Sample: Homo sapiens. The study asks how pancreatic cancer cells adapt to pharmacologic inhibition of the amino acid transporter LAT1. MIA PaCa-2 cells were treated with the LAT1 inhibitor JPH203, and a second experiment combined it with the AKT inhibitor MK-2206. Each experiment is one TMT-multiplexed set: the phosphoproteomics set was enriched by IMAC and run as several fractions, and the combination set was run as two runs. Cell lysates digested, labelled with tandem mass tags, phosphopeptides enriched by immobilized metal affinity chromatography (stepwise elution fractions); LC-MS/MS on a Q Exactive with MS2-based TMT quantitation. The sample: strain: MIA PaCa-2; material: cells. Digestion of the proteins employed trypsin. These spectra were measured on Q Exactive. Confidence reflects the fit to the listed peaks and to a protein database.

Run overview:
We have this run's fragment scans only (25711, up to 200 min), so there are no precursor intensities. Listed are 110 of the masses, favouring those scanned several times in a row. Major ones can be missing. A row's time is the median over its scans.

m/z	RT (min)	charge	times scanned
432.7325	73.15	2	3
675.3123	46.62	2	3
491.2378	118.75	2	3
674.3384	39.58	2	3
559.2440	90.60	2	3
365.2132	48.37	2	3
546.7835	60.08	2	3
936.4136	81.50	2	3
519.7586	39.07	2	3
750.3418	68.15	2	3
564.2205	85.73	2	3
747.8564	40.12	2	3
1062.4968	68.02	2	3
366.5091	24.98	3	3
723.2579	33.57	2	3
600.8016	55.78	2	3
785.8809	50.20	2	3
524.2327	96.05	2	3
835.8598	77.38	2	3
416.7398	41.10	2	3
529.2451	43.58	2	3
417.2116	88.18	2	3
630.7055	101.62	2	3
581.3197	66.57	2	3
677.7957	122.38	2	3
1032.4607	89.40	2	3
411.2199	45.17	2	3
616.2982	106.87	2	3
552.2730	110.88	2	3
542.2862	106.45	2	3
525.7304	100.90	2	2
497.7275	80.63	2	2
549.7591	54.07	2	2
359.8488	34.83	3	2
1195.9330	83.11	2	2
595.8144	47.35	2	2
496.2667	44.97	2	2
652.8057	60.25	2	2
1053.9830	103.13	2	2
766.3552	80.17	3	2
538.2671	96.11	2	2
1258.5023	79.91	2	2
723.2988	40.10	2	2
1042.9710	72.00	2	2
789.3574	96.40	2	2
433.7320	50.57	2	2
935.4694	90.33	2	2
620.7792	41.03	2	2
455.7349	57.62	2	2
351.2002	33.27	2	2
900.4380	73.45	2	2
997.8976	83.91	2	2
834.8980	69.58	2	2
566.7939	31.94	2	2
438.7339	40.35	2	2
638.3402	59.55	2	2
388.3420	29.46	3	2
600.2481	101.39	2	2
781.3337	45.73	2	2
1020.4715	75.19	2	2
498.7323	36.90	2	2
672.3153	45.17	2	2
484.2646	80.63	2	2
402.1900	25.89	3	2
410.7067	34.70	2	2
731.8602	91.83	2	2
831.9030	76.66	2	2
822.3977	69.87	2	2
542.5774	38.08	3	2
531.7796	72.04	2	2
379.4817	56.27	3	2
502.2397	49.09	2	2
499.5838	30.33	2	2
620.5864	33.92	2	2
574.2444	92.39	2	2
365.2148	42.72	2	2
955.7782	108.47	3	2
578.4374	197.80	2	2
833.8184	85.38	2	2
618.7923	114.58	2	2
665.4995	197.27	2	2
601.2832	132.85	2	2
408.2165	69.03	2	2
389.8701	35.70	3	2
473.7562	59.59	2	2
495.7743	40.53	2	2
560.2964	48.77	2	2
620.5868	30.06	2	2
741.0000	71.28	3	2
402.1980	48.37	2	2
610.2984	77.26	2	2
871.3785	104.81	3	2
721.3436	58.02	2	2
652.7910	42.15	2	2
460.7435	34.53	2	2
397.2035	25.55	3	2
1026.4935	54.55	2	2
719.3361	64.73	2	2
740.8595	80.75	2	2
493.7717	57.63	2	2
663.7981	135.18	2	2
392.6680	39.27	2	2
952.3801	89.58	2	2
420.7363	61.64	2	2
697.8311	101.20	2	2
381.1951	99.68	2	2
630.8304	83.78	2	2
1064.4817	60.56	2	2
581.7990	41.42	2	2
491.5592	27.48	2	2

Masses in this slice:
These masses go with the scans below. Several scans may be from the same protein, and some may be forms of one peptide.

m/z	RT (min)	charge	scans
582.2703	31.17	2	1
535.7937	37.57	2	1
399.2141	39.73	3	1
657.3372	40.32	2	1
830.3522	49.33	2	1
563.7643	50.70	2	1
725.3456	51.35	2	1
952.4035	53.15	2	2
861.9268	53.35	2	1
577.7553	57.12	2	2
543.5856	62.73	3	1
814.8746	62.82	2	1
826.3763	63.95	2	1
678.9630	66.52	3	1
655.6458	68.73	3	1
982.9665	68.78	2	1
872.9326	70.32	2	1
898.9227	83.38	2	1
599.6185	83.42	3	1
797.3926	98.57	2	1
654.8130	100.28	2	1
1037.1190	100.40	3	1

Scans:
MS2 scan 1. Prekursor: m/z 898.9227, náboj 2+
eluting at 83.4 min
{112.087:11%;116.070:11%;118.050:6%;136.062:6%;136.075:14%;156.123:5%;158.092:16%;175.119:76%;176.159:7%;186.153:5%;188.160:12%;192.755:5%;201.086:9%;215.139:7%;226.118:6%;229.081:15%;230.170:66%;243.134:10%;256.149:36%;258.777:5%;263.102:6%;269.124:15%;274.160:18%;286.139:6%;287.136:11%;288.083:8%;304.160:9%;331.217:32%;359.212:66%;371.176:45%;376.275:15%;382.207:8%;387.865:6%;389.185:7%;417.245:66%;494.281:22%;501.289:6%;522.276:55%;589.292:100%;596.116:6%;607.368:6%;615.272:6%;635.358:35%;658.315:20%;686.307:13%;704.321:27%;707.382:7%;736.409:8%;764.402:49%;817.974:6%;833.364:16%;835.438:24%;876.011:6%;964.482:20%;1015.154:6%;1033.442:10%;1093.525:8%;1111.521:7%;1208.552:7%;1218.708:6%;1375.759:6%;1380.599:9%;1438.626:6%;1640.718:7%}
Interpretation: (+229.16)-EYLEAEEN(+0.98)GDLER
How sure: secure
Other possibilities: -
From: Splicing factor ESS-2 homolog (ESS2, Q96DF8)
Labelled peaks: 112.09 [R-NH3 immonium] | 136.08 [Y immonium] | 158.09 [y1-NH3+] | 175.12 [y1+] | 201.09 [int(EA)] | 215.14 [int(LE-CO)] | 230.17 [tag ion] | 243.13 [int(LE)] | 286.14 [int(GDL)] | 287.14 [y2-NH3+] | 288.08 [int(N(+0.98)GD)] | 304.16 [y2+] | 331.22 [a1+] | 359.21 [b1+] | 417.25 [y3+] | 494.28 [a2+] | 522.28 [b2+] | 589.29 [y5+] | 607.37 [a3+] | 635.36 [b3+] | 686.31 [y6-H2O+] | 704.32 [y6+] | 736.41 [a4+] | 764.40 [b4+] | 833.36 [y7+] | 835.44 [b5+] | 964.48 [b6+] | 1033.44 [y9+] | 1093.53 [b7+] | 1208.55 [b8+] | 1380.60 [b10+] | 1438.63 [y12+]

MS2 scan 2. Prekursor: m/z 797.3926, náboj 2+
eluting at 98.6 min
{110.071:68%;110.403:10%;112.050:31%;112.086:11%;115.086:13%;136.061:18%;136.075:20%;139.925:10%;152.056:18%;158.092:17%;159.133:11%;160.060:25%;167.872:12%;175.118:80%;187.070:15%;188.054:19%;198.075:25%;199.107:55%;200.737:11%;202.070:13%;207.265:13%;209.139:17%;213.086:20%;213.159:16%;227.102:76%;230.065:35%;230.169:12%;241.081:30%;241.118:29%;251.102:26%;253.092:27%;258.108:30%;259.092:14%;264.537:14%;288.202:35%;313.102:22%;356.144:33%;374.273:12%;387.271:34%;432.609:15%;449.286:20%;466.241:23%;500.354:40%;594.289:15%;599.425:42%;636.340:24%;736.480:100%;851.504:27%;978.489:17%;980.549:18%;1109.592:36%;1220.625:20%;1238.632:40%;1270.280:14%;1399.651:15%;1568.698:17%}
Interpretation: none found

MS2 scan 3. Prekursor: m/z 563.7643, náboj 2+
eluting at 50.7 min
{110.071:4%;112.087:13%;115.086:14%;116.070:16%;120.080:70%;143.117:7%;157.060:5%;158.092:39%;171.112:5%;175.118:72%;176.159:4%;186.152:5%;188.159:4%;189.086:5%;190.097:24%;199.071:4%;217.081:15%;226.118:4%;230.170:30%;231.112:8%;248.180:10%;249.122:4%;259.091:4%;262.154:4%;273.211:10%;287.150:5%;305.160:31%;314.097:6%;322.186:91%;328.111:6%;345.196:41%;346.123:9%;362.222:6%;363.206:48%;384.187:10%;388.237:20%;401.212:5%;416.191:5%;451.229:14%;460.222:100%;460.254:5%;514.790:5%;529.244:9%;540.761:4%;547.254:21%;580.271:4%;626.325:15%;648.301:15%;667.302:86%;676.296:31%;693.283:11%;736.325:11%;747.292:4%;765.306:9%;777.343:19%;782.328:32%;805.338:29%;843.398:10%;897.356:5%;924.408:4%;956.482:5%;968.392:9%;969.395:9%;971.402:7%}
Interpretation: (+229.16)-DN(+0.98)SEEFR
How sure: secure
Other possibilities: -
From: Ataxin-2-like protein (ATXN2L, Q8WWM7)
Labelled peaks: 112.09 [R-NH3 immonium] | 120.08 [F immonium] | 158.09 [y1-NH3+] | 175.12 [y1+] | 189.09 [int(SE-CO)] | 199.07 [int(SE-H2O)] | 217.08 [int(SE)] | 230.17 [tag ion] | 259.09 [int(EE)] | 305.16 [y2-NH3+] | 322.19 [y2+] | 328.11 [int(SEE-H2O)] | 345.20 [b1+] | 346.12 [int(SEE)] | 451.23 [y3+] | 460.22 [b2+] | 529.24 [b3-H2O+] | 547.25 [b3+] | 580.27 [y4+] | 648.30 [a4+] | 667.30 [y5+] | 676.30 [b4+] | 765.31 [y6-NH3+] | 777.34 [a5+] | 782.33 [y6+] | 805.34 [b5+]

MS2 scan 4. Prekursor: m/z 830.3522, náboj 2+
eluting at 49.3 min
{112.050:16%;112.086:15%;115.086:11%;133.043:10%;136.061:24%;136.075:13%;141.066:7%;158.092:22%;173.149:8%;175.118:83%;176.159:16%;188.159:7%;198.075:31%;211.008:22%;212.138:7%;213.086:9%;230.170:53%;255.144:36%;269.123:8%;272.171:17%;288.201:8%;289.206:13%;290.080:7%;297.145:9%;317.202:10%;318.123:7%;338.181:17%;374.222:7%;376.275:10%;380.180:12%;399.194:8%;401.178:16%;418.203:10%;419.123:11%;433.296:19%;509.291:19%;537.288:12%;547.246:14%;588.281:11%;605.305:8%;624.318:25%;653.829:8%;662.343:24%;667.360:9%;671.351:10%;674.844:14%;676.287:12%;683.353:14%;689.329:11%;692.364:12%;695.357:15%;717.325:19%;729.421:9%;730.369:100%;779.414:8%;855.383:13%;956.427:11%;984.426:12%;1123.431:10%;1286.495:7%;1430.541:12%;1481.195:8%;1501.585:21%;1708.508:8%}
Interpretation: (+229.16)-SGYSAC(+57.02)EEENER
How sure: probable
Other possibilities: -
From: BET1 homolog (BET1, O15155)
Labelled peaks: 112.09 [R-NH3 immonium] | 133.04 [C(cam) immonium] | 136.08 [Y immonium] | 158.09 [y1-NH3+] | 175.12 [y1+] | 230.17 [tag ion] | 289.21 [a1+] | 317.20 [b1+] | 374.22 [b2+] | 401.18 [y3-NH3+] | 418.20 [y3+] | 419.12 [int(C(+57.02)EE)] | 509.29 [a3+] | 537.29 [b3+] | 547.25 [y4+] | 624.32 [b4+] | 667.36 [a5+] | 676.29 [y5+] | 695.36 [b5+] | 855.38 [b6+] | 956.43 [a7+] | 984.43 [b7+] | 1123.43 [y9+] | 1286.50 [y10+]

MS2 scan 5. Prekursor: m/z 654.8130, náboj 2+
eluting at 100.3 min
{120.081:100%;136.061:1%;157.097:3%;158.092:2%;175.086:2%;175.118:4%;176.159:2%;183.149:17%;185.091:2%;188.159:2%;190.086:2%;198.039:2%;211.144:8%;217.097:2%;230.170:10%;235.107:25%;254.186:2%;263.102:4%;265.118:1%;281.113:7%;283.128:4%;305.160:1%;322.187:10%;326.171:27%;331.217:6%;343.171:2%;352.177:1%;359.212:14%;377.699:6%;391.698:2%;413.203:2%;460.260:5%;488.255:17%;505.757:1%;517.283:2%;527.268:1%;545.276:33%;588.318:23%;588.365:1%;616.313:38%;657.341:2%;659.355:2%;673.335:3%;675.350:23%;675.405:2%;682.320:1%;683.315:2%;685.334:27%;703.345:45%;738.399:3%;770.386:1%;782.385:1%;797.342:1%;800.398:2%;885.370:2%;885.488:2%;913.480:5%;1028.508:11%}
Interpretation: (+229.16)-EEGASPLDFD
How sure: secure
Other possibilities: -
From: Vesicle-fusing ATPase (NSF, P46459)
Labelled peaks: 120.08 [F immonium] | 157.10 [int(SP-CO)] | 183.15 [int(PL-CO)] | 185.09 [int(SP)] | 211.14 [int(PL)] | 230.17 [tag ion] | 263.10 [y2-H2O+] | 281.11 [y2+] | 326.17 [int(PLD)] | 331.22 [a1+] | 359.21 [b1+] | 413.20 [int(SPLD)] | 460.26 [a2+] | 488.26 [b2+] | 517.28 [a3+] | 527.27 [b3-H2O+] | 545.28 [b3+] | 588.32 [a4+] | 616.31 [b4+] | 675.35 [a5+] | 685.33 [b5-H2O+] | 703.35 [b5+] | 782.39 [b6-H2O+] | 800.40 [b6+] | 885.49 [a7+] | 913.48 [b7+] | 1028.51 [b8+]

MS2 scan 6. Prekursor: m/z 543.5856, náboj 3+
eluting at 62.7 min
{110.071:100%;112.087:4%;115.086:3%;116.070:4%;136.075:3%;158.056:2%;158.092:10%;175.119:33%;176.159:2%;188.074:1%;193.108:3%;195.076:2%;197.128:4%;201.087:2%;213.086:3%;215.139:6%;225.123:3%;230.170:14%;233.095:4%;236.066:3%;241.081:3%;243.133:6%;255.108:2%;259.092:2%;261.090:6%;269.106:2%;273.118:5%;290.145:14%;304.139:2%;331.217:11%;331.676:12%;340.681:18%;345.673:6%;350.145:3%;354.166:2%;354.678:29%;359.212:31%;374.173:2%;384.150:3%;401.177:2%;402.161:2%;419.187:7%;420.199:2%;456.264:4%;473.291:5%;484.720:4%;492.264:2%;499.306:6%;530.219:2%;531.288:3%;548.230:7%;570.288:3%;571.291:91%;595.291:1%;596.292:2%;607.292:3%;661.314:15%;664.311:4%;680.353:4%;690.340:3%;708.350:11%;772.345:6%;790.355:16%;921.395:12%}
Interpretation: (+229.16)-EPDHMELEEDR
How sure: secure
Other possibilities: -
From: Proton-coupled zinc antiporter SLC30A1 (SLC30A1, Q9Y6M5)
Labelled peaks: 110.07 [H immonium] | 112.09 [R-NH3 immonium] | 158.09 [y1-NH3+] | 175.12 [y1+] | 213.09 [int(PD)] | 215.14 [int(EL-CO)] | 225.12 [int(EL-H2O)] | 230.17 [tag ion] | 233.10 [int(ME-CO)] | 241.08 [int(EE-H2O)] | 243.13 [int(EL)] | 259.09 [int(EE)] | 261.09 [int(ME)] | 269.11 [int(HM)] | 273.12 [y2-NH3+] | 290.15 [y2+] | 331.22 [a1+] | 345.67 [b4-H2O++] | 350.15 [int(PDH)] | 354.68 [b4++] | 359.21 [b1+] | 374.17 [int(MEL)] | 401.18 [y3-H2O+] | 402.16 [y3-NH3+] | 419.19 [y3+] | 420.20 [b5++] | 456.26 [b2+] | 484.72 [b6++] | 530.22 [y4-H2O+] | 548.23 [y4+] | 571.29 [b3+] | 661.31 [y5+] | 680.35 [a4+] | 690.34 [b4-H2O+] | 708.35 [b4+] | 772.35 [y6-H2O+] | 790.36 [y6+] | 921.40 [y7+]

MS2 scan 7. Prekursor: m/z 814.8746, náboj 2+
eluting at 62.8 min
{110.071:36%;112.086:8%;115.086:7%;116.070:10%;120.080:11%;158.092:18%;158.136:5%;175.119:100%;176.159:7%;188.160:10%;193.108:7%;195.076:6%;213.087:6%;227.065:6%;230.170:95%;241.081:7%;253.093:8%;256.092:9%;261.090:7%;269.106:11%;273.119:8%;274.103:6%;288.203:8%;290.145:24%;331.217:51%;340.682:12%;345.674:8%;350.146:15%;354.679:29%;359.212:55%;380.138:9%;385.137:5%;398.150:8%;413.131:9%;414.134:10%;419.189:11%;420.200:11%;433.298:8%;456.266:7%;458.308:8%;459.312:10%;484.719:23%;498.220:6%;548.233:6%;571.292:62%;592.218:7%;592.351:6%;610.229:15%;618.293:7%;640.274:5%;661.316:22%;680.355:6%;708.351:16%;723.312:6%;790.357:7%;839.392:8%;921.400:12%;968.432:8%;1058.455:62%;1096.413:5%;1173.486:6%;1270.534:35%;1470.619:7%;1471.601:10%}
The same neutral mass as scan 6, at another charge and at about the same time. Shared peaks include that scan's b6++, y1+, y2+, y3+, y4+, y5+, y6+ and y7+.
Interpretation: (+229.16)-EPDHMELEEDR
How sure: secure
Other possibilities: -
From: Proton-coupled zinc antiporter SLC30A1 (SLC30A1, Q9Y6M5)
Labelled peaks: 110.07 [H immonium] | 112.09 [R-NH3 immonium] | 158.09 [y1-NH3+] | 175.12 [y1+] | 213.09 [int(PD)] | 230.17 [tag ion] | 253.09 [int(DH)] | 261.09 [int(ME)] | 269.11 [int(HM)] | 273.12 [y2-NH3+] | 290.15 [y2+] | 331.22 [a1+] | 350.15 [int(PDH)] | 359.21 [b1+] | 380.14 [int(HME-H2O)] | 398.15 [int(HME)] | 419.19 [y3+] | 420.20 [b5++] | 456.27 [b2+] | 484.72 [b6++] | 548.23 [y4+] | 571.29 [b3+] | 610.23 [int(PDHME)] | 661.32 [y5+] | 680.36 [a4+] | 708.35 [b4+] | 723.31 [int(PDHMEL)] | 790.36 [y6+] | 839.39 [b5+] | 921.40 [y7+] | 968.43 [b6+] | 1058.46 [y8+] | 1173.49 [y9+] | 1270.53 [y10+]

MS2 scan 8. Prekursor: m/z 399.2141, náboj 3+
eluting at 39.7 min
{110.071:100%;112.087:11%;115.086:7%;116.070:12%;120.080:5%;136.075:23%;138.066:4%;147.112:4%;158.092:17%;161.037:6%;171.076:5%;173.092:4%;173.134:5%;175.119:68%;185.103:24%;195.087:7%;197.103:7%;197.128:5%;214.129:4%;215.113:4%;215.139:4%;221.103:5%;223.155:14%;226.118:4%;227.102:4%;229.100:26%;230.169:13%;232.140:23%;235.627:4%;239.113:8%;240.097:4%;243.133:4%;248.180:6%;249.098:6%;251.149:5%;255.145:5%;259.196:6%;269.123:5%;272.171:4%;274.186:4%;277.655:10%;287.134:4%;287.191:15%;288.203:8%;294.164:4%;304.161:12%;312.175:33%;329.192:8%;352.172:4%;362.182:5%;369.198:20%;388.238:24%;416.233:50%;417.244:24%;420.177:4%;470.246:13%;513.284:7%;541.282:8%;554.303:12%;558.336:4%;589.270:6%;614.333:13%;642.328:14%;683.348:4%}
Interpretation: (+229.16)-GEPEHIER
How sure: secure
Other possibilities: -
From: Delta(14)-sterol reductase LBR (LBR, Q14739)
Labelled peaks: 110.07 [H immonium] | 112.09 [R-NH3 immonium] | 158.09 [y1-NH3+] | 175.12 [y1+] | 215.14 [int(IE-CO)] | 223.16 [int(HI-CO)] | 227.10 [int(EP)] | 230.17 [tag ion] | 243.13 [int(IE)] | 251.15 [int(HI)] | 259.20 [a1+] | 277.66 [y4++] | 287.13 [y2-NH3+] | 287.19 [b1+] | 304.16 [y2+] | 388.24 [a2+] | 416.23 [b2+] | 417.24 [y3+] | 513.28 [b3+] | 554.30 [y4+] | 614.33 [a4+] | 642.33 [b4+] | 683.35 [y5+]

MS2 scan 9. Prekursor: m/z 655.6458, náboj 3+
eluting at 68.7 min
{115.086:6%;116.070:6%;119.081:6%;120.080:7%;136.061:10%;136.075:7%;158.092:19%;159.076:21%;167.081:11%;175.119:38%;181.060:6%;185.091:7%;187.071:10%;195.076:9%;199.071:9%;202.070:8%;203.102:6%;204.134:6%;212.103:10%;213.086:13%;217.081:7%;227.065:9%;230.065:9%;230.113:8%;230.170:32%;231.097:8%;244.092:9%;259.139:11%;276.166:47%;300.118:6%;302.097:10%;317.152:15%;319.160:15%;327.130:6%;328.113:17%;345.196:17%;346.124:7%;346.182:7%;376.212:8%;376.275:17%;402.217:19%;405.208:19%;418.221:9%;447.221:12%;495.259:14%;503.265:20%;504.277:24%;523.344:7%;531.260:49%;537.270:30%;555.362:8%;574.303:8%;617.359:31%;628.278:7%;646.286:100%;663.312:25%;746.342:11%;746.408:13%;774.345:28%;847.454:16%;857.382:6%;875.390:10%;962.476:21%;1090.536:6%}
Interpretation: (+229.16)-DGEDQTQDTELVETR
How sure: secure
Other possibilities: -
From: HLA class I histocompatibility antigen, B alpha chain (HLA-B, P01889) (or a close relative)
Labelled peaks: 158.09 [y1-NH3+] | 159.08 [int(GE-CO)] | 175.12 [y1+] | 187.07 [int(GE)] | 199.07 [int(DT-H2O)] | 203.10 [int(TE-CO)] | 212.10 [int(QT-H2O)] | 213.09 [int(TE-H2O)] | 217.08 [int(DT)] | 230.11 [int(QT)] | 230.17 [tag ion] | 231.10 [int(TE)] | 244.09 [int(DQ)] | 259.14 [y2-NH3+] | 276.17 [y2+] | 302.10 [int(GED)] | 328.11 [int(DTE-H2O)] | 345.20 [b1+] | 346.12 [int(DTE)] | 402.22 [b2+] | 405.21 [y3+] | 503.27 [a3+] | 504.28 [y4+] | 531.26 [b3+] | 617.36 [y5+] | 628.28 [b4-H2O+] | 646.29 [b4+] | 746.41 [y6+] | 774.35 [b5+] | 847.45 [y7+] | 857.38 [b6-H2O+] | 875.39 [b6+] | 962.48 [y8+] | 1090.54 [y9+]

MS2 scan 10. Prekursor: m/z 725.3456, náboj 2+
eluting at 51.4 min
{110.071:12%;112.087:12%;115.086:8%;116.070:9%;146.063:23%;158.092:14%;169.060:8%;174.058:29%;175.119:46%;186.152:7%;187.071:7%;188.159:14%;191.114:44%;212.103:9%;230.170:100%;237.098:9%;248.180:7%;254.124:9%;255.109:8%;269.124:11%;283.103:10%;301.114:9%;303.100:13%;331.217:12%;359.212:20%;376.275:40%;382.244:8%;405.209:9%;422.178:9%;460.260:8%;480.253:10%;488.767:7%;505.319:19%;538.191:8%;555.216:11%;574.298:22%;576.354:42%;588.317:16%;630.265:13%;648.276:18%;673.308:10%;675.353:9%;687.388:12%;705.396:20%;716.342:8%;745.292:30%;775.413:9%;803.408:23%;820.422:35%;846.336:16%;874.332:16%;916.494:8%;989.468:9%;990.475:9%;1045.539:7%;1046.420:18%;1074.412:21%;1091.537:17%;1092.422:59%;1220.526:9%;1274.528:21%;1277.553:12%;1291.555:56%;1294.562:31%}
Interpretation: (+42.01)-MEGNRDEAEK(+229.16)
How sure: secure
Other possibilities: -
From: DnaJ homolog subfamily B member 14 (DNAJB14, Q8TBM8)
Labelled peaks: 112.09 [R-NH3 immonium] | 146.06 [a1+] | 174.06 [b1+] | 230.17 [tag ion] | 283.10 [int(EGN-H2O)] | 301.11 [int(EGN)] | 303.10 [b2+] | 376.28 [y1+] | 480.25 [y6-NH3++] | 488.77 [y6++] | 505.32 [y2+] | 574.30 [y8++] | 576.35 [y3+] | 630.27 [b5+] | 687.39 [y4-H2O+] | 705.40 [y4+] | 716.34 [parent-H2O++] | 745.29 [b6+] | 820.42 [y5+] | 846.34 [a7+] | 874.33 [b7+] | 1046.42 [a9+] | 1074.41 [b9+]

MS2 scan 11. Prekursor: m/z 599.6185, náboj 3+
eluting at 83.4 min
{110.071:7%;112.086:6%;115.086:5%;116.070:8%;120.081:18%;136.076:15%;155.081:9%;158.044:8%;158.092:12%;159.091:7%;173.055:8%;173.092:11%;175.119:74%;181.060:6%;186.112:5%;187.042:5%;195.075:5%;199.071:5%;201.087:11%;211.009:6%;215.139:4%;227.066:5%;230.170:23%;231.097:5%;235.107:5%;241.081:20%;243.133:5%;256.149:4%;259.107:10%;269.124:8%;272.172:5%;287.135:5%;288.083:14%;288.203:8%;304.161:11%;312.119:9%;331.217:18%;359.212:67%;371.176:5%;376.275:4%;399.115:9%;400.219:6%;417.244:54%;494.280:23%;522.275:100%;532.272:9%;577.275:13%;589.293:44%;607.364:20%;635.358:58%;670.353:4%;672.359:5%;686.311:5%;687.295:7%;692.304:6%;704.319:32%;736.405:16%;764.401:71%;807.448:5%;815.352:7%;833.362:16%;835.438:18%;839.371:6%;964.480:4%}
The same neutral mass as scan 1, at another charge and at about the same time. Shared peaks include scan 1's b5+, b6+, y1+, y2+, y3+, y5+, y6+ and y7+.
Interpretation: (+229.16)-EYLEAEEN(+0.98)GDLER
How sure: secure
Other possibilities: -
From: Splicing factor ESS-2 homolog (ESS2, Q96DF8)
Labelled peaks: 112.09 [R-NH3 immonium] | 136.08 [Y immonium] | 158.09 [y1-NH3+] | 173.06 [int(N(+0.98)G)] | 173.09 [int(EA-CO)] | 175.12 [y1+] | 201.09 [int(EA)] | 215.14 [int(LE-CO)] | 230.17 [tag ion] | 243.13 [int(LE)] | 287.14 [y2-NH3+] | 288.08 [int(N(+0.98)GD)] | 304.16 [y2+] | 331.22 [a1+] | 359.21 [b1+] | 400.22 [y3-NH3+] | 417.24 [y3+] | 494.28 [a2+] | 522.28 [b2+] | 532.27 [y4+] | 589.29 [y5+] | 607.36 [a3+] | 635.36 [b3+] | 686.31 [y6-H2O+] | 687.30 [y6-NH3+] | 704.32 [y6+] | 736.41 [a4+] | 764.40 [b4+] | 807.45 [a5+] | 815.35 [y7-H2O+] | 833.36 [y7+] | 835.44 [b5+] | 964.48 [b6+]

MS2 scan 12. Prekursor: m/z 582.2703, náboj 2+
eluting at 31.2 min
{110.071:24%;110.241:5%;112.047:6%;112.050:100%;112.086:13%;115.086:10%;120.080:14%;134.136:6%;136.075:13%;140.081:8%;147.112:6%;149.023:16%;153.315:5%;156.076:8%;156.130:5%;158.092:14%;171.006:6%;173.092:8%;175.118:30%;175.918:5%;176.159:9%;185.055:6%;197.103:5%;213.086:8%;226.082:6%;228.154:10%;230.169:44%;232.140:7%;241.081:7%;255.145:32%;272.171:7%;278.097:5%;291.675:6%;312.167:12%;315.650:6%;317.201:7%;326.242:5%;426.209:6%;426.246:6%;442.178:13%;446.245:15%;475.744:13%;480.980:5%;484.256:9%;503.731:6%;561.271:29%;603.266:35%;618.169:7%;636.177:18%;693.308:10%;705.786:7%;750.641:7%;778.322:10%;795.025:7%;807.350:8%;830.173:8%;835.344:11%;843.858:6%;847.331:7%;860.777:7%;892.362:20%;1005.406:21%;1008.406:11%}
Interpretation: (+229.16)-SEDC(+57.02)GGGPR
How sure: secure
Other possibilities: -
From: Transcription factor 20 (TCF20, Q9UGU0)
Labelled peaks: 112.09 [R-NH3 immonium] | 158.09 [y1-NH3+] | 175.12 [y1+] | 230.17 [tag ion] | 255.15 [y2-NH3+] | 272.17 [y2+] | 312.17 [y3-NH3+] | 317.20 [b1+] | 426.21 [y5-NH3+] | 446.25 [b2+] | 561.27 [b3+] | 603.27 [y6+] | 778.32 [b5+] | 807.35 [a6+] | 835.34 [b6+] | 847.33 [y8+] | 892.36 [b7+]

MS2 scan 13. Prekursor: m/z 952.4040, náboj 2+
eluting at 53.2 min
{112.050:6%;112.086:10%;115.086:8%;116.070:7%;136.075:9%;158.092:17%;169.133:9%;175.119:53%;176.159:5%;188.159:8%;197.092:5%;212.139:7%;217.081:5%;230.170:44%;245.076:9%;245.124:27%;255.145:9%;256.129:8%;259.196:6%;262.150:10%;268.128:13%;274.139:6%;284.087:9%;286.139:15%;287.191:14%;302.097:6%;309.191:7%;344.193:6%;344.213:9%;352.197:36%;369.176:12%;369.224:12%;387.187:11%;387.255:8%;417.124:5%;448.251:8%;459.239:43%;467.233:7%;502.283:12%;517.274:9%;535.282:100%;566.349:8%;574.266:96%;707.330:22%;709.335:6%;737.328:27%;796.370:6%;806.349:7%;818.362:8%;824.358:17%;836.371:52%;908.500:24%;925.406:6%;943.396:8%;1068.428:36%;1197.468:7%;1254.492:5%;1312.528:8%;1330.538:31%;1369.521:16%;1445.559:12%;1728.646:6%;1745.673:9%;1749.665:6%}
Interpretation: (+229.16)-GGDDYSEDEGDSSVSR
How sure: secure
Other possibilities: -
From: HAUS augmin-like complex subunit 7 (HAUS7, Q99871)
Labelled peaks: 112.09 [R-NH3 immonium] | 136.08 [Y immonium] | 158.09 [y1-NH3+] | 175.12 [y1+] | 217.08 [int(SE)] | 230.17 [tag ion] | 245.08 [int(ED)] | 245.12 [y2-NH3+] | 256.13 [int(SSV-H2O)] | 259.20 [a1+] | 262.15 [y2+] | 274.14 [int(SSV)] | 284.09 [int(DEG-H2O)] | 287.19 [b1+] | 302.10 [int(DEG)] | 344.19 [y3-NH3+] | 344.21 [b2+] | 417.12 [int(DEGD)] | 448.25 [y4+] | 459.24 [b3+] | 517.27 [y5-H2O+] | 535.28 [y5+] | 574.27 [b4+] | 707.33 [y7+] | 709.34 [a5+] | 737.33 [b5+] | 796.37 [a6+] | 806.35 [b6-H2O+] | 818.36 [y8-H2O+] | 824.36 [b6+] | 836.37 [y8+] | 943.40 [parent-H2O++] | 1068.43 [b8+] | 1197.47 [b9+] | 1254.49 [b10+] | 1312.53 [y12-H2O+] | 1330.54 [y12+] | 1369.52 [b11+] | 1445.56 [y13+]

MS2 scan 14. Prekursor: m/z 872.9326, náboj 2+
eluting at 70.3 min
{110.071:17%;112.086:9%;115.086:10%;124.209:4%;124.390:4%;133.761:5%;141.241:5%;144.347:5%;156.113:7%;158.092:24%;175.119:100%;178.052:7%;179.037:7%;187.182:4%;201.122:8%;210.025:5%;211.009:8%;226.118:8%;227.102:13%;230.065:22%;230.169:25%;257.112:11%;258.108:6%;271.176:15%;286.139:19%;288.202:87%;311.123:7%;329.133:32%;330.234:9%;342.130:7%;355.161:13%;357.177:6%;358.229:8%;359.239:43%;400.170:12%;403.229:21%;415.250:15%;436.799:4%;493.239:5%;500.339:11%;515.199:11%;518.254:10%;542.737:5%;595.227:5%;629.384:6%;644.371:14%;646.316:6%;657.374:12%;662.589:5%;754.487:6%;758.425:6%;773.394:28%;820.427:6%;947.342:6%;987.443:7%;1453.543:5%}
Interpretation: (+229.16)-QGIETPEDQN(+0.98)DLR
How sure: secure
Other possibilities: -
From: Isoform 5 of Splicing factor 1 (SF1, Q15637-5) (or a close relative)
Labelled peaks: 112.09 [R-NH3 immonium] | 158.09 [y1-NH3+] | 175.12 [y1+] | 227.10 [int(PE)] | 230.17 [tag ion] | 271.18 [y2-NH3+] | 288.20 [y2+] | 330.23 [a1+] | 342.13 [int(PED)] | 358.23 [b1+] | 403.23 [y3+] | 415.25 [b2+] | 500.34 [a3+] | 518.25 [y4+] | 629.38 [a4+] | 646.32 [y5+] | 657.37 [b4+] | 758.43 [b5+] | 987.44 [y8+]

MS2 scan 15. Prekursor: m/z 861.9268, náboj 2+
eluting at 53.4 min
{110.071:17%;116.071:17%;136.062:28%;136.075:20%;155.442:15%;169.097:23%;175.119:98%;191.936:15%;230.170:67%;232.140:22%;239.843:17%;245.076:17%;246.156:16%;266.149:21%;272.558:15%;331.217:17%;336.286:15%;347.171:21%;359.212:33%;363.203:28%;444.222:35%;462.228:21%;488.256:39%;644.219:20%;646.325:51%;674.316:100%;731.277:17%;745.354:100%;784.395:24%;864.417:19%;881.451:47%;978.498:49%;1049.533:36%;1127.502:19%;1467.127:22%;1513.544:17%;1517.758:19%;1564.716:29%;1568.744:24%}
Interpretation: (+229.16)-EEGEAPPPAPASEGR
How sure: secure
Other possibilities: -
From: E3 ubiquitin-protein ligase Topors (TOPORS, Q9NS56)
Labelled peaks: 169.10 [int(AP)] | 175.12 [y1+] | 230.17 [tag ion] | 232.14 [y2+] | 266.15 [int(APP)] | 331.22 [a1+] | 359.21 [b1+] | 363.20 [int(APPP)] | 488.26 [b2+] | 646.33 [a4+] | 674.32 [b4+] | 745.35 [b5+] | 784.40 [y8+] | 864.42 [y9-NH3+] | 881.45 [y9+] | 978.50 [y10+] | 1049.53 [y11+]

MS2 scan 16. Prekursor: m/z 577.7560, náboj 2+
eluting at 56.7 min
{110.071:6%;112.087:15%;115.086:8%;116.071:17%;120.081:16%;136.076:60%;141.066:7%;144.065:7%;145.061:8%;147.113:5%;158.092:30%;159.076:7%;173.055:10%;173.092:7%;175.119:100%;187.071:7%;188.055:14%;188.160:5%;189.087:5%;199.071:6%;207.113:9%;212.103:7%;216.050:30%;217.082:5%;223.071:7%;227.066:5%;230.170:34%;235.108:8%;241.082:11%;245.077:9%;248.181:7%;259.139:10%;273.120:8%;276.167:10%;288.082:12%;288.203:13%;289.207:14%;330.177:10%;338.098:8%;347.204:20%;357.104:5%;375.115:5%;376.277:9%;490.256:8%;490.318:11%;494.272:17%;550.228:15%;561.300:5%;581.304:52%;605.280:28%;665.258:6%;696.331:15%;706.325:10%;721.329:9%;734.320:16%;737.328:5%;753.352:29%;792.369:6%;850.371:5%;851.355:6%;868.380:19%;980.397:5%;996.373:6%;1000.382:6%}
Interpretation: (+229.16)-MEDEMDR
How sure: probable
Other possibilities: -
From: Vacuolar protein sorting-associated protein 51 homolog (VPS51, Q9UID3)
Labelled peaks: 112.09 [R-NH3 immonium] | 158.09 [y1-NH3+] | 175.12 [y1+] | 230.17 [tag ion] | 273.12 [y2-NH3+] | 490.26 [b2+] | 550.23 [y4+] | 605.28 [b3+] | 665.26 [y5+] | 706.33 [a4+] | 734.32 [b4+] | 980.40 [b6+]

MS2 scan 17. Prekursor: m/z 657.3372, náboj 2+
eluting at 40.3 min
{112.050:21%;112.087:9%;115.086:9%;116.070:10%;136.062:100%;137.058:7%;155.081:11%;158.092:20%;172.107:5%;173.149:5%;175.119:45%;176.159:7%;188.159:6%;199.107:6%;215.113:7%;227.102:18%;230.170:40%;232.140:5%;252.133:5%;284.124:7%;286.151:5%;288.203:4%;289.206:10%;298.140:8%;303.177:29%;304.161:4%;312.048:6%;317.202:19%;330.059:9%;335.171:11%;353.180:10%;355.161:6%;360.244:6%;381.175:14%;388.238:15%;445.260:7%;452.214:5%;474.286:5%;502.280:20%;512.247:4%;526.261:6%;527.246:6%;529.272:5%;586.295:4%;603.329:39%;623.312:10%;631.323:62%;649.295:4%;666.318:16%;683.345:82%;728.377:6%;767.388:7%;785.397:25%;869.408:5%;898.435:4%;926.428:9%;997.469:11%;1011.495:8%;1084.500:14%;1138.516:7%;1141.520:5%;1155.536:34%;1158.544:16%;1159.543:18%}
Interpretation: (+229.16)-SAGGEPGPEAGR
How sure: secure
Other possibilities: -
From: Protein Wiz (WIZ, O95785)
Labelled peaks: 112.09 [R-NH3 immonium] | 155.08 [int(PG)] | 158.09 [y1-NH3+] | 175.12 [y1+] | 199.11 [int(EP-CO)] | 215.11 [y2-NH3+] | 227.10 [int(EP)] | 230.17 [tag ion] | 232.14 [y2+] | 252.13 [int(PGP)] | 284.12 [int(GEP)] | 286.15 [y3-NH3+] | 289.21 [a1+] | 298.14 [int(PEA)] | 303.18 [y3+] | 317.20 [b1+] | 355.16 [int(GPEA)] | 360.24 [a2+] | 381.18 [int(EPGP)] | 388.24 [b2+] | 445.26 [b3+] | 452.21 [int(PGPEA)] | 474.29 [a4+] | 502.28 [b4+] | 512.25 [y5-NH3+] | 529.27 [y5+] | 586.30 [y6+] | 603.33 [a5+] | 631.32 [b5+] | 666.32 [y7-NH3+] | 683.35 [y7+] | 728.38 [b6+] | 767.39 [b7-H2O+] | 785.40 [b7+] | 869.41 [y9+] | 926.43 [y10+] | 997.47 [y11+] | 1011.50 [b9+]

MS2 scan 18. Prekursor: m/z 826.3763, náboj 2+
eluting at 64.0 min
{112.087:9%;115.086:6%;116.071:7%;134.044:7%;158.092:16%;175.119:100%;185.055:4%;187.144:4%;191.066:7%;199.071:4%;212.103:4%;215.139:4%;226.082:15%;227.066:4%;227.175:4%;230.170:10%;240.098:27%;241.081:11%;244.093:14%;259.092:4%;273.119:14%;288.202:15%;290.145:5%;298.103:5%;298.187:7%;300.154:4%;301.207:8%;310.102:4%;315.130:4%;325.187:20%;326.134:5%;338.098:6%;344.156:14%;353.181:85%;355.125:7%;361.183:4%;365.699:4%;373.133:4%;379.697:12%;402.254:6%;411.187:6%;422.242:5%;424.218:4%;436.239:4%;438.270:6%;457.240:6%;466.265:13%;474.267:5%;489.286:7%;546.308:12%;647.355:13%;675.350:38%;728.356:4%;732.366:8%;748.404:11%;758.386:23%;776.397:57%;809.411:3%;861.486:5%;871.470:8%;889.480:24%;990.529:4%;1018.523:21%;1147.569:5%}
Interpretation: (+229.16)-ATSGETLEENEAGD
How sure: secure
Other possibilities: -
From: Proliferation-associated protein 2G4 (PA2G4, Q9UQ80)
Labelled peaks: 134.04 [y1+] | 191.07 [y2+] | 230.17 [tag ion] | 244.09 [y3-H2O+] | 301.21 [b1+] | 315.13 [int(NEA)] | 373.13 [y4-H2O+] | 402.25 [b2+] | 489.29 [b3+] | 546.31 [b4+] | 647.36 [a5+] | 675.35 [b5+] | 748.40 [a6+] | 758.39 [b6-H2O+] | 776.40 [b6+] | 861.49 [a7+] | 871.47 [b7-H2O+] | 889.48 [b7+] | 990.53 [a8+] | 1018.52 [b8+] | 1147.57 [b9+]

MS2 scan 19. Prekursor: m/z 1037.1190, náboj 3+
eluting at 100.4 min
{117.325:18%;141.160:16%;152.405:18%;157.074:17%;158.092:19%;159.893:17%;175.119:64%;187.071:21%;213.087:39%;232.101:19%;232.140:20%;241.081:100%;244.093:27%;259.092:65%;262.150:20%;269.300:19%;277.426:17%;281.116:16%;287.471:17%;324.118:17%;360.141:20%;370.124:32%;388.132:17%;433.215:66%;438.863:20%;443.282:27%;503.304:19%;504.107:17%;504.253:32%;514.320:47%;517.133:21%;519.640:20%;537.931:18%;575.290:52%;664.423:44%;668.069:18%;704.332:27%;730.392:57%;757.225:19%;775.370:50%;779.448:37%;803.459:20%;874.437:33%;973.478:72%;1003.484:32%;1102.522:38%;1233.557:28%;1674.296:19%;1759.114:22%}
Interpretation: (+229.16)-GVGASEGGEEEEEEEETEEVAEAAGGSGR
How sure: secure
Other possibilities: -
From: AP-4 complex accessory subunit RUSC2 (RUSC2, Q8N2Y8)
Labelled peaks: 158.09 [y1-NH3+] | 175.12 [y1+] | 187.07 [int(EG)] | 232.14 [y2+] | 241.08 [int(EE-H2O)] | 244.09 [int(EGG)] | 259.09 [int(EE)] | 360.14 [int(EET)] | 370.12 [int(EEE-H2O)] | 388.13 [int(EEE)] | 433.22 [y5+] | 443.28 [b3+] | 504.25 [y6+] | 514.32 [b4+] | 575.29 [y7+] | 704.33 [y8+] | 730.39 [b6+] | 775.37 [y9+] | 874.44 [y10+] | 973.48 [b9+] | 1003.48 [y11+] | 1102.52 [b10+]

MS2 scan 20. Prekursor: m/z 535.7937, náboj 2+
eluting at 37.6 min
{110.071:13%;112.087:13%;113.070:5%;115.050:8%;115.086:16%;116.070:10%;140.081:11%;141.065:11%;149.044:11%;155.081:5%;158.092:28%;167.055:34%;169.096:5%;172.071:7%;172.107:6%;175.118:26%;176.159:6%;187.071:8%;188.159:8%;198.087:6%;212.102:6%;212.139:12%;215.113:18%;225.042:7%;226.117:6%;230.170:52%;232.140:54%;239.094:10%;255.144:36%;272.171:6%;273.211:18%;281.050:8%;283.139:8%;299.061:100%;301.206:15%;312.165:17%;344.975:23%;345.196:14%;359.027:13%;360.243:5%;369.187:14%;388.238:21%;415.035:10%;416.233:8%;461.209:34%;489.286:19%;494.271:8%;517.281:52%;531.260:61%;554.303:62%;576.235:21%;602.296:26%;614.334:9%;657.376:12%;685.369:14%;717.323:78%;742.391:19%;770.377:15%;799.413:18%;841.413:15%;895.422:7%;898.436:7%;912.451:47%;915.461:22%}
Interpretation: (+229.16)-ASEPAGGPR
How sure: secure
Other possibilities: -
From: Ataxin-2-like protein (ATXN2L, Q8WWM7)
Labelled peaks: 112.09 [R-NH3 immonium] | 158.09 [y1-NH3+] | 175.12 [y1+] | 212.10 [int(GGP)] | 226.12 [int(PAG)] | 230.17 [tag ion] | 255.14 [y2-NH3+] | 272.17 [y2+] | 273.21 [a1+] | 283.14 [int(PAGG)] | 301.21 [b1+] | 312.17 [y3-NH3+] | 360.24 [a2+] | 369.19 [y4-NH3+] | 388.24 [b2+] | 489.29 [a3+] | 517.28 [b3+] | 554.30 [y6+] | 614.33 [b4+] | 657.38 [a5+] | 685.37 [b5+] | 742.39 [b6+] | 770.38 [y8+] | 799.41 [b7+]
Looks chimeric with: (+229.16)-DADADAGGGADGGDGR, 3+, precursor 535.90. Ions: 232.14 [y2+] | 416.23 [b2+] | 461.21 [y5+] | 531.26 [b3+] | 576.24 [y6+] | 602.30 [b4+] | 717.32 [b5+]

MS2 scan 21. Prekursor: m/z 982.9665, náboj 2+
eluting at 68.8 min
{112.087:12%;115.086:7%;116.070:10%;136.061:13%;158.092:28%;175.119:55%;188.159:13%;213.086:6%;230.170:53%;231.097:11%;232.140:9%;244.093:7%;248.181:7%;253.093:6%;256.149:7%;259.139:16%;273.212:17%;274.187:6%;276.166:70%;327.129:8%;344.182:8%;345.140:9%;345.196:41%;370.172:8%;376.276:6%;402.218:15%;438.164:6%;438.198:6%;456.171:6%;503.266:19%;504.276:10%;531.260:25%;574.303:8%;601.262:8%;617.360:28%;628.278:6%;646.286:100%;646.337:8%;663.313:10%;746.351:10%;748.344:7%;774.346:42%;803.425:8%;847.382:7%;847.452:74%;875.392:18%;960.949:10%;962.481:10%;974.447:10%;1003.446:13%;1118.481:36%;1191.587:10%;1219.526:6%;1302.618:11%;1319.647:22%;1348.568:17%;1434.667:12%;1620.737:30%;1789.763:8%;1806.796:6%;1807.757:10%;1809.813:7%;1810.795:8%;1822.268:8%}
Same neutral mass as scan 9, in a different charge state and at about the same time. Shared peaks include scan 9's b5+, b6+, y1+, y2+, y4+, y5+, y7+ and y8+.
Interpretation: (+229.16)-DGEDQTQDTELVETR
How sure: secure
Other possibilities: -
From: HLA class I histocompatibility antigen, B alpha chain (HLA-B, P01889) (or a close relative)
Labelled peaks: 112.09 [R-NH3 immonium] | 158.09 [y1-NH3+] | 175.12 [y1+] | 213.09 [int(TE-H2O)] | 230.17 [tag ion] | 231.10 [int(TE)] | 244.09 [int(DQ)] | 259.14 [y2-NH3+] | 276.17 [y2+] | 327.13 [int(DQT-H2O)] | 344.18 [int(TEL)] | 345.14 [int(DQT)] | 345.20 [b1+] | 402.22 [b2+] | 503.27 [a3+] | 504.28 [y4+] | 531.26 [b3+] | 617.36 [y5+] | 628.28 [b4-H2O+] | 646.29 [b4+] | 746.35 [a5+] | 774.35 [b5+] | 847.45 [y7+] | 875.39 [b6+] | 962.48 [y8+] | 974.45 [parent-NH3++] | 1003.45 [b7+] | 1118.48 [b8+] | 1191.59 [y10+] | 1219.53 [b9+] | 1302.62 [y11-NH3+] | 1319.65 [y11+] | 1348.57 [b10+] | 1434.67 [y12+] | 1620.74 [y14+]

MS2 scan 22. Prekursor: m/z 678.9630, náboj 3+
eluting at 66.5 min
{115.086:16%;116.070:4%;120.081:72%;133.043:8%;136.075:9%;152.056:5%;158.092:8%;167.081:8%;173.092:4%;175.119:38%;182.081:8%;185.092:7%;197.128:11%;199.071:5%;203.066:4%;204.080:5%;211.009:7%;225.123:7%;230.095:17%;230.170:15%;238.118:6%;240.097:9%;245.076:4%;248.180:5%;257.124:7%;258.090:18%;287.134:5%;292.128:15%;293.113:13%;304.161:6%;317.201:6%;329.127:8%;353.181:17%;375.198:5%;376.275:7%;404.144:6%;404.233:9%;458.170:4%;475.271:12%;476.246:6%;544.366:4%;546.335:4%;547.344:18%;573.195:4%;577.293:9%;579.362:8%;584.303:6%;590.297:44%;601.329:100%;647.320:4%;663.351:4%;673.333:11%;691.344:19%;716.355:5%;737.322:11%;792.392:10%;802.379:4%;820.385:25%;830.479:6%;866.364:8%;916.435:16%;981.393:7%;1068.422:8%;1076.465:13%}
Interpretation: (+229.16)-SSADTEFSDEC(+57.02)TTAER
How sure: secure
Other possibilities: -
From: 3'-5' RNA helicase YTHDC2 (YTHDC2, Q9H6S0)
Labelled peaks: 120.08 [F immonium] | 133.04 [C(cam) immonium] | 158.09 [y1-NH3+] | 173.09 [int(TA)] | 175.12 [y1+] | 203.07 [int(SD)] | 230.17 [tag ion] | 245.08 [int(DE)] | 287.13 [y2-NH3+] | 304.16 [y2+] | 317.20 [b1+] | 375.20 [y3+] | 404.23 [b2+] | 475.27 [b3+] | 476.25 [y4+] | 577.29 [y5+] | 590.30 [b4+] | 663.35 [a5+] | 673.33 [b5-H2O+] | 691.34 [b5+] | 737.32 [y6+] | 792.39 [a6+] | 802.38 [b6-H2O+] | 820.39 [b6+] | 866.36 [y7+] | 981.39 [y8+] | 1068.42 [y9+]

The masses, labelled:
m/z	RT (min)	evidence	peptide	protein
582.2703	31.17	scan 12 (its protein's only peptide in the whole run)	(+229.16)-SEDC(+57.02)GGGPR	TCF20 (rests on one peptide)
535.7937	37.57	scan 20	(+229.16)-ASEPAGGPR	ATXN2L
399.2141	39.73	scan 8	(+229.16)-GEPEHIER	LBR
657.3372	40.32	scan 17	(+229.16)-SAGGEPGPEAGR	WIZ
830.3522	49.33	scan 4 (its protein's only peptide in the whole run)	(+229.16)-SGYSAC(+57.02)EEENER	BET1 (rests on one peptide)
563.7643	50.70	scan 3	(+229.16)-DN(+0.98)SEEFR	ATXN2L
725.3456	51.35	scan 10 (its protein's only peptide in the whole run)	(+42.01)-MEGNRDEAEK(+229.16)	DNAJB14 (rests on one peptide)
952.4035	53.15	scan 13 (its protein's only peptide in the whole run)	(+229.16)-GGDDYSEDEGDSSVSR	HAUS7 (rests on one peptide)
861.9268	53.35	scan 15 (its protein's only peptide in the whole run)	(+229.16)-EEGEAPPPAPASEGR	TOPORS (rests on one peptide)
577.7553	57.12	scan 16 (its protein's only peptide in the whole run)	(+229.16)-MEDEMDR	VPS51 (rests on one peptide)
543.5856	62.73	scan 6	(+229.16)-EPDHMELEEDR	SLC30A1
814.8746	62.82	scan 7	(+229.16)-EPDHMELEEDR	SLC30A1
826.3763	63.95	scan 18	(+229.16)-ATSGETLEENEAGD	PA2G4
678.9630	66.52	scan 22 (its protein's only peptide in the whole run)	(+229.16)-SSADTEFSDEC(+57.02)TTAER	YTHDC2 (rests on one peptide)
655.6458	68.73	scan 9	(+229.16)-DGEDQTQDTELVETR	HLA-B (or a close relative)
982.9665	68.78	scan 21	(+229.16)-DGEDQTQDTELVETR	HLA-B (or a close relative)
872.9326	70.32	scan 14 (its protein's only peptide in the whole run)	(+229.16)-QGIETPEDQN(+0.98)DLR	SF1 (or a close relative) (rests on one peptide)
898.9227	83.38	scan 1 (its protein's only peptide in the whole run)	(+229.16)-EYLEAEEN(+0.98)GDLER	ESS2 (rests on one peptide)
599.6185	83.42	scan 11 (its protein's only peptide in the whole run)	(+229.16)-EYLEAEEN(+0.98)GDLER	ESS2 (rests on one peptide)
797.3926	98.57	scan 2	not assigned	-
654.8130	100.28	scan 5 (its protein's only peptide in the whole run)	(+229.16)-EEGASPLDFD	NSF (rests on one peptide)
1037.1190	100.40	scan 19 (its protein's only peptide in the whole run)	(+229.16)-GVGASEGGEEEEEEEETEEVAEAAGGSGR	RUSC2 (rests on one peptide)

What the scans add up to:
- Scans 3 and 20: 2 peptides of Ataxin-2-like protein (ATXN2L, Q8WWM7). These scans cover residues 167-175 and 284-290 of its 1075 residues.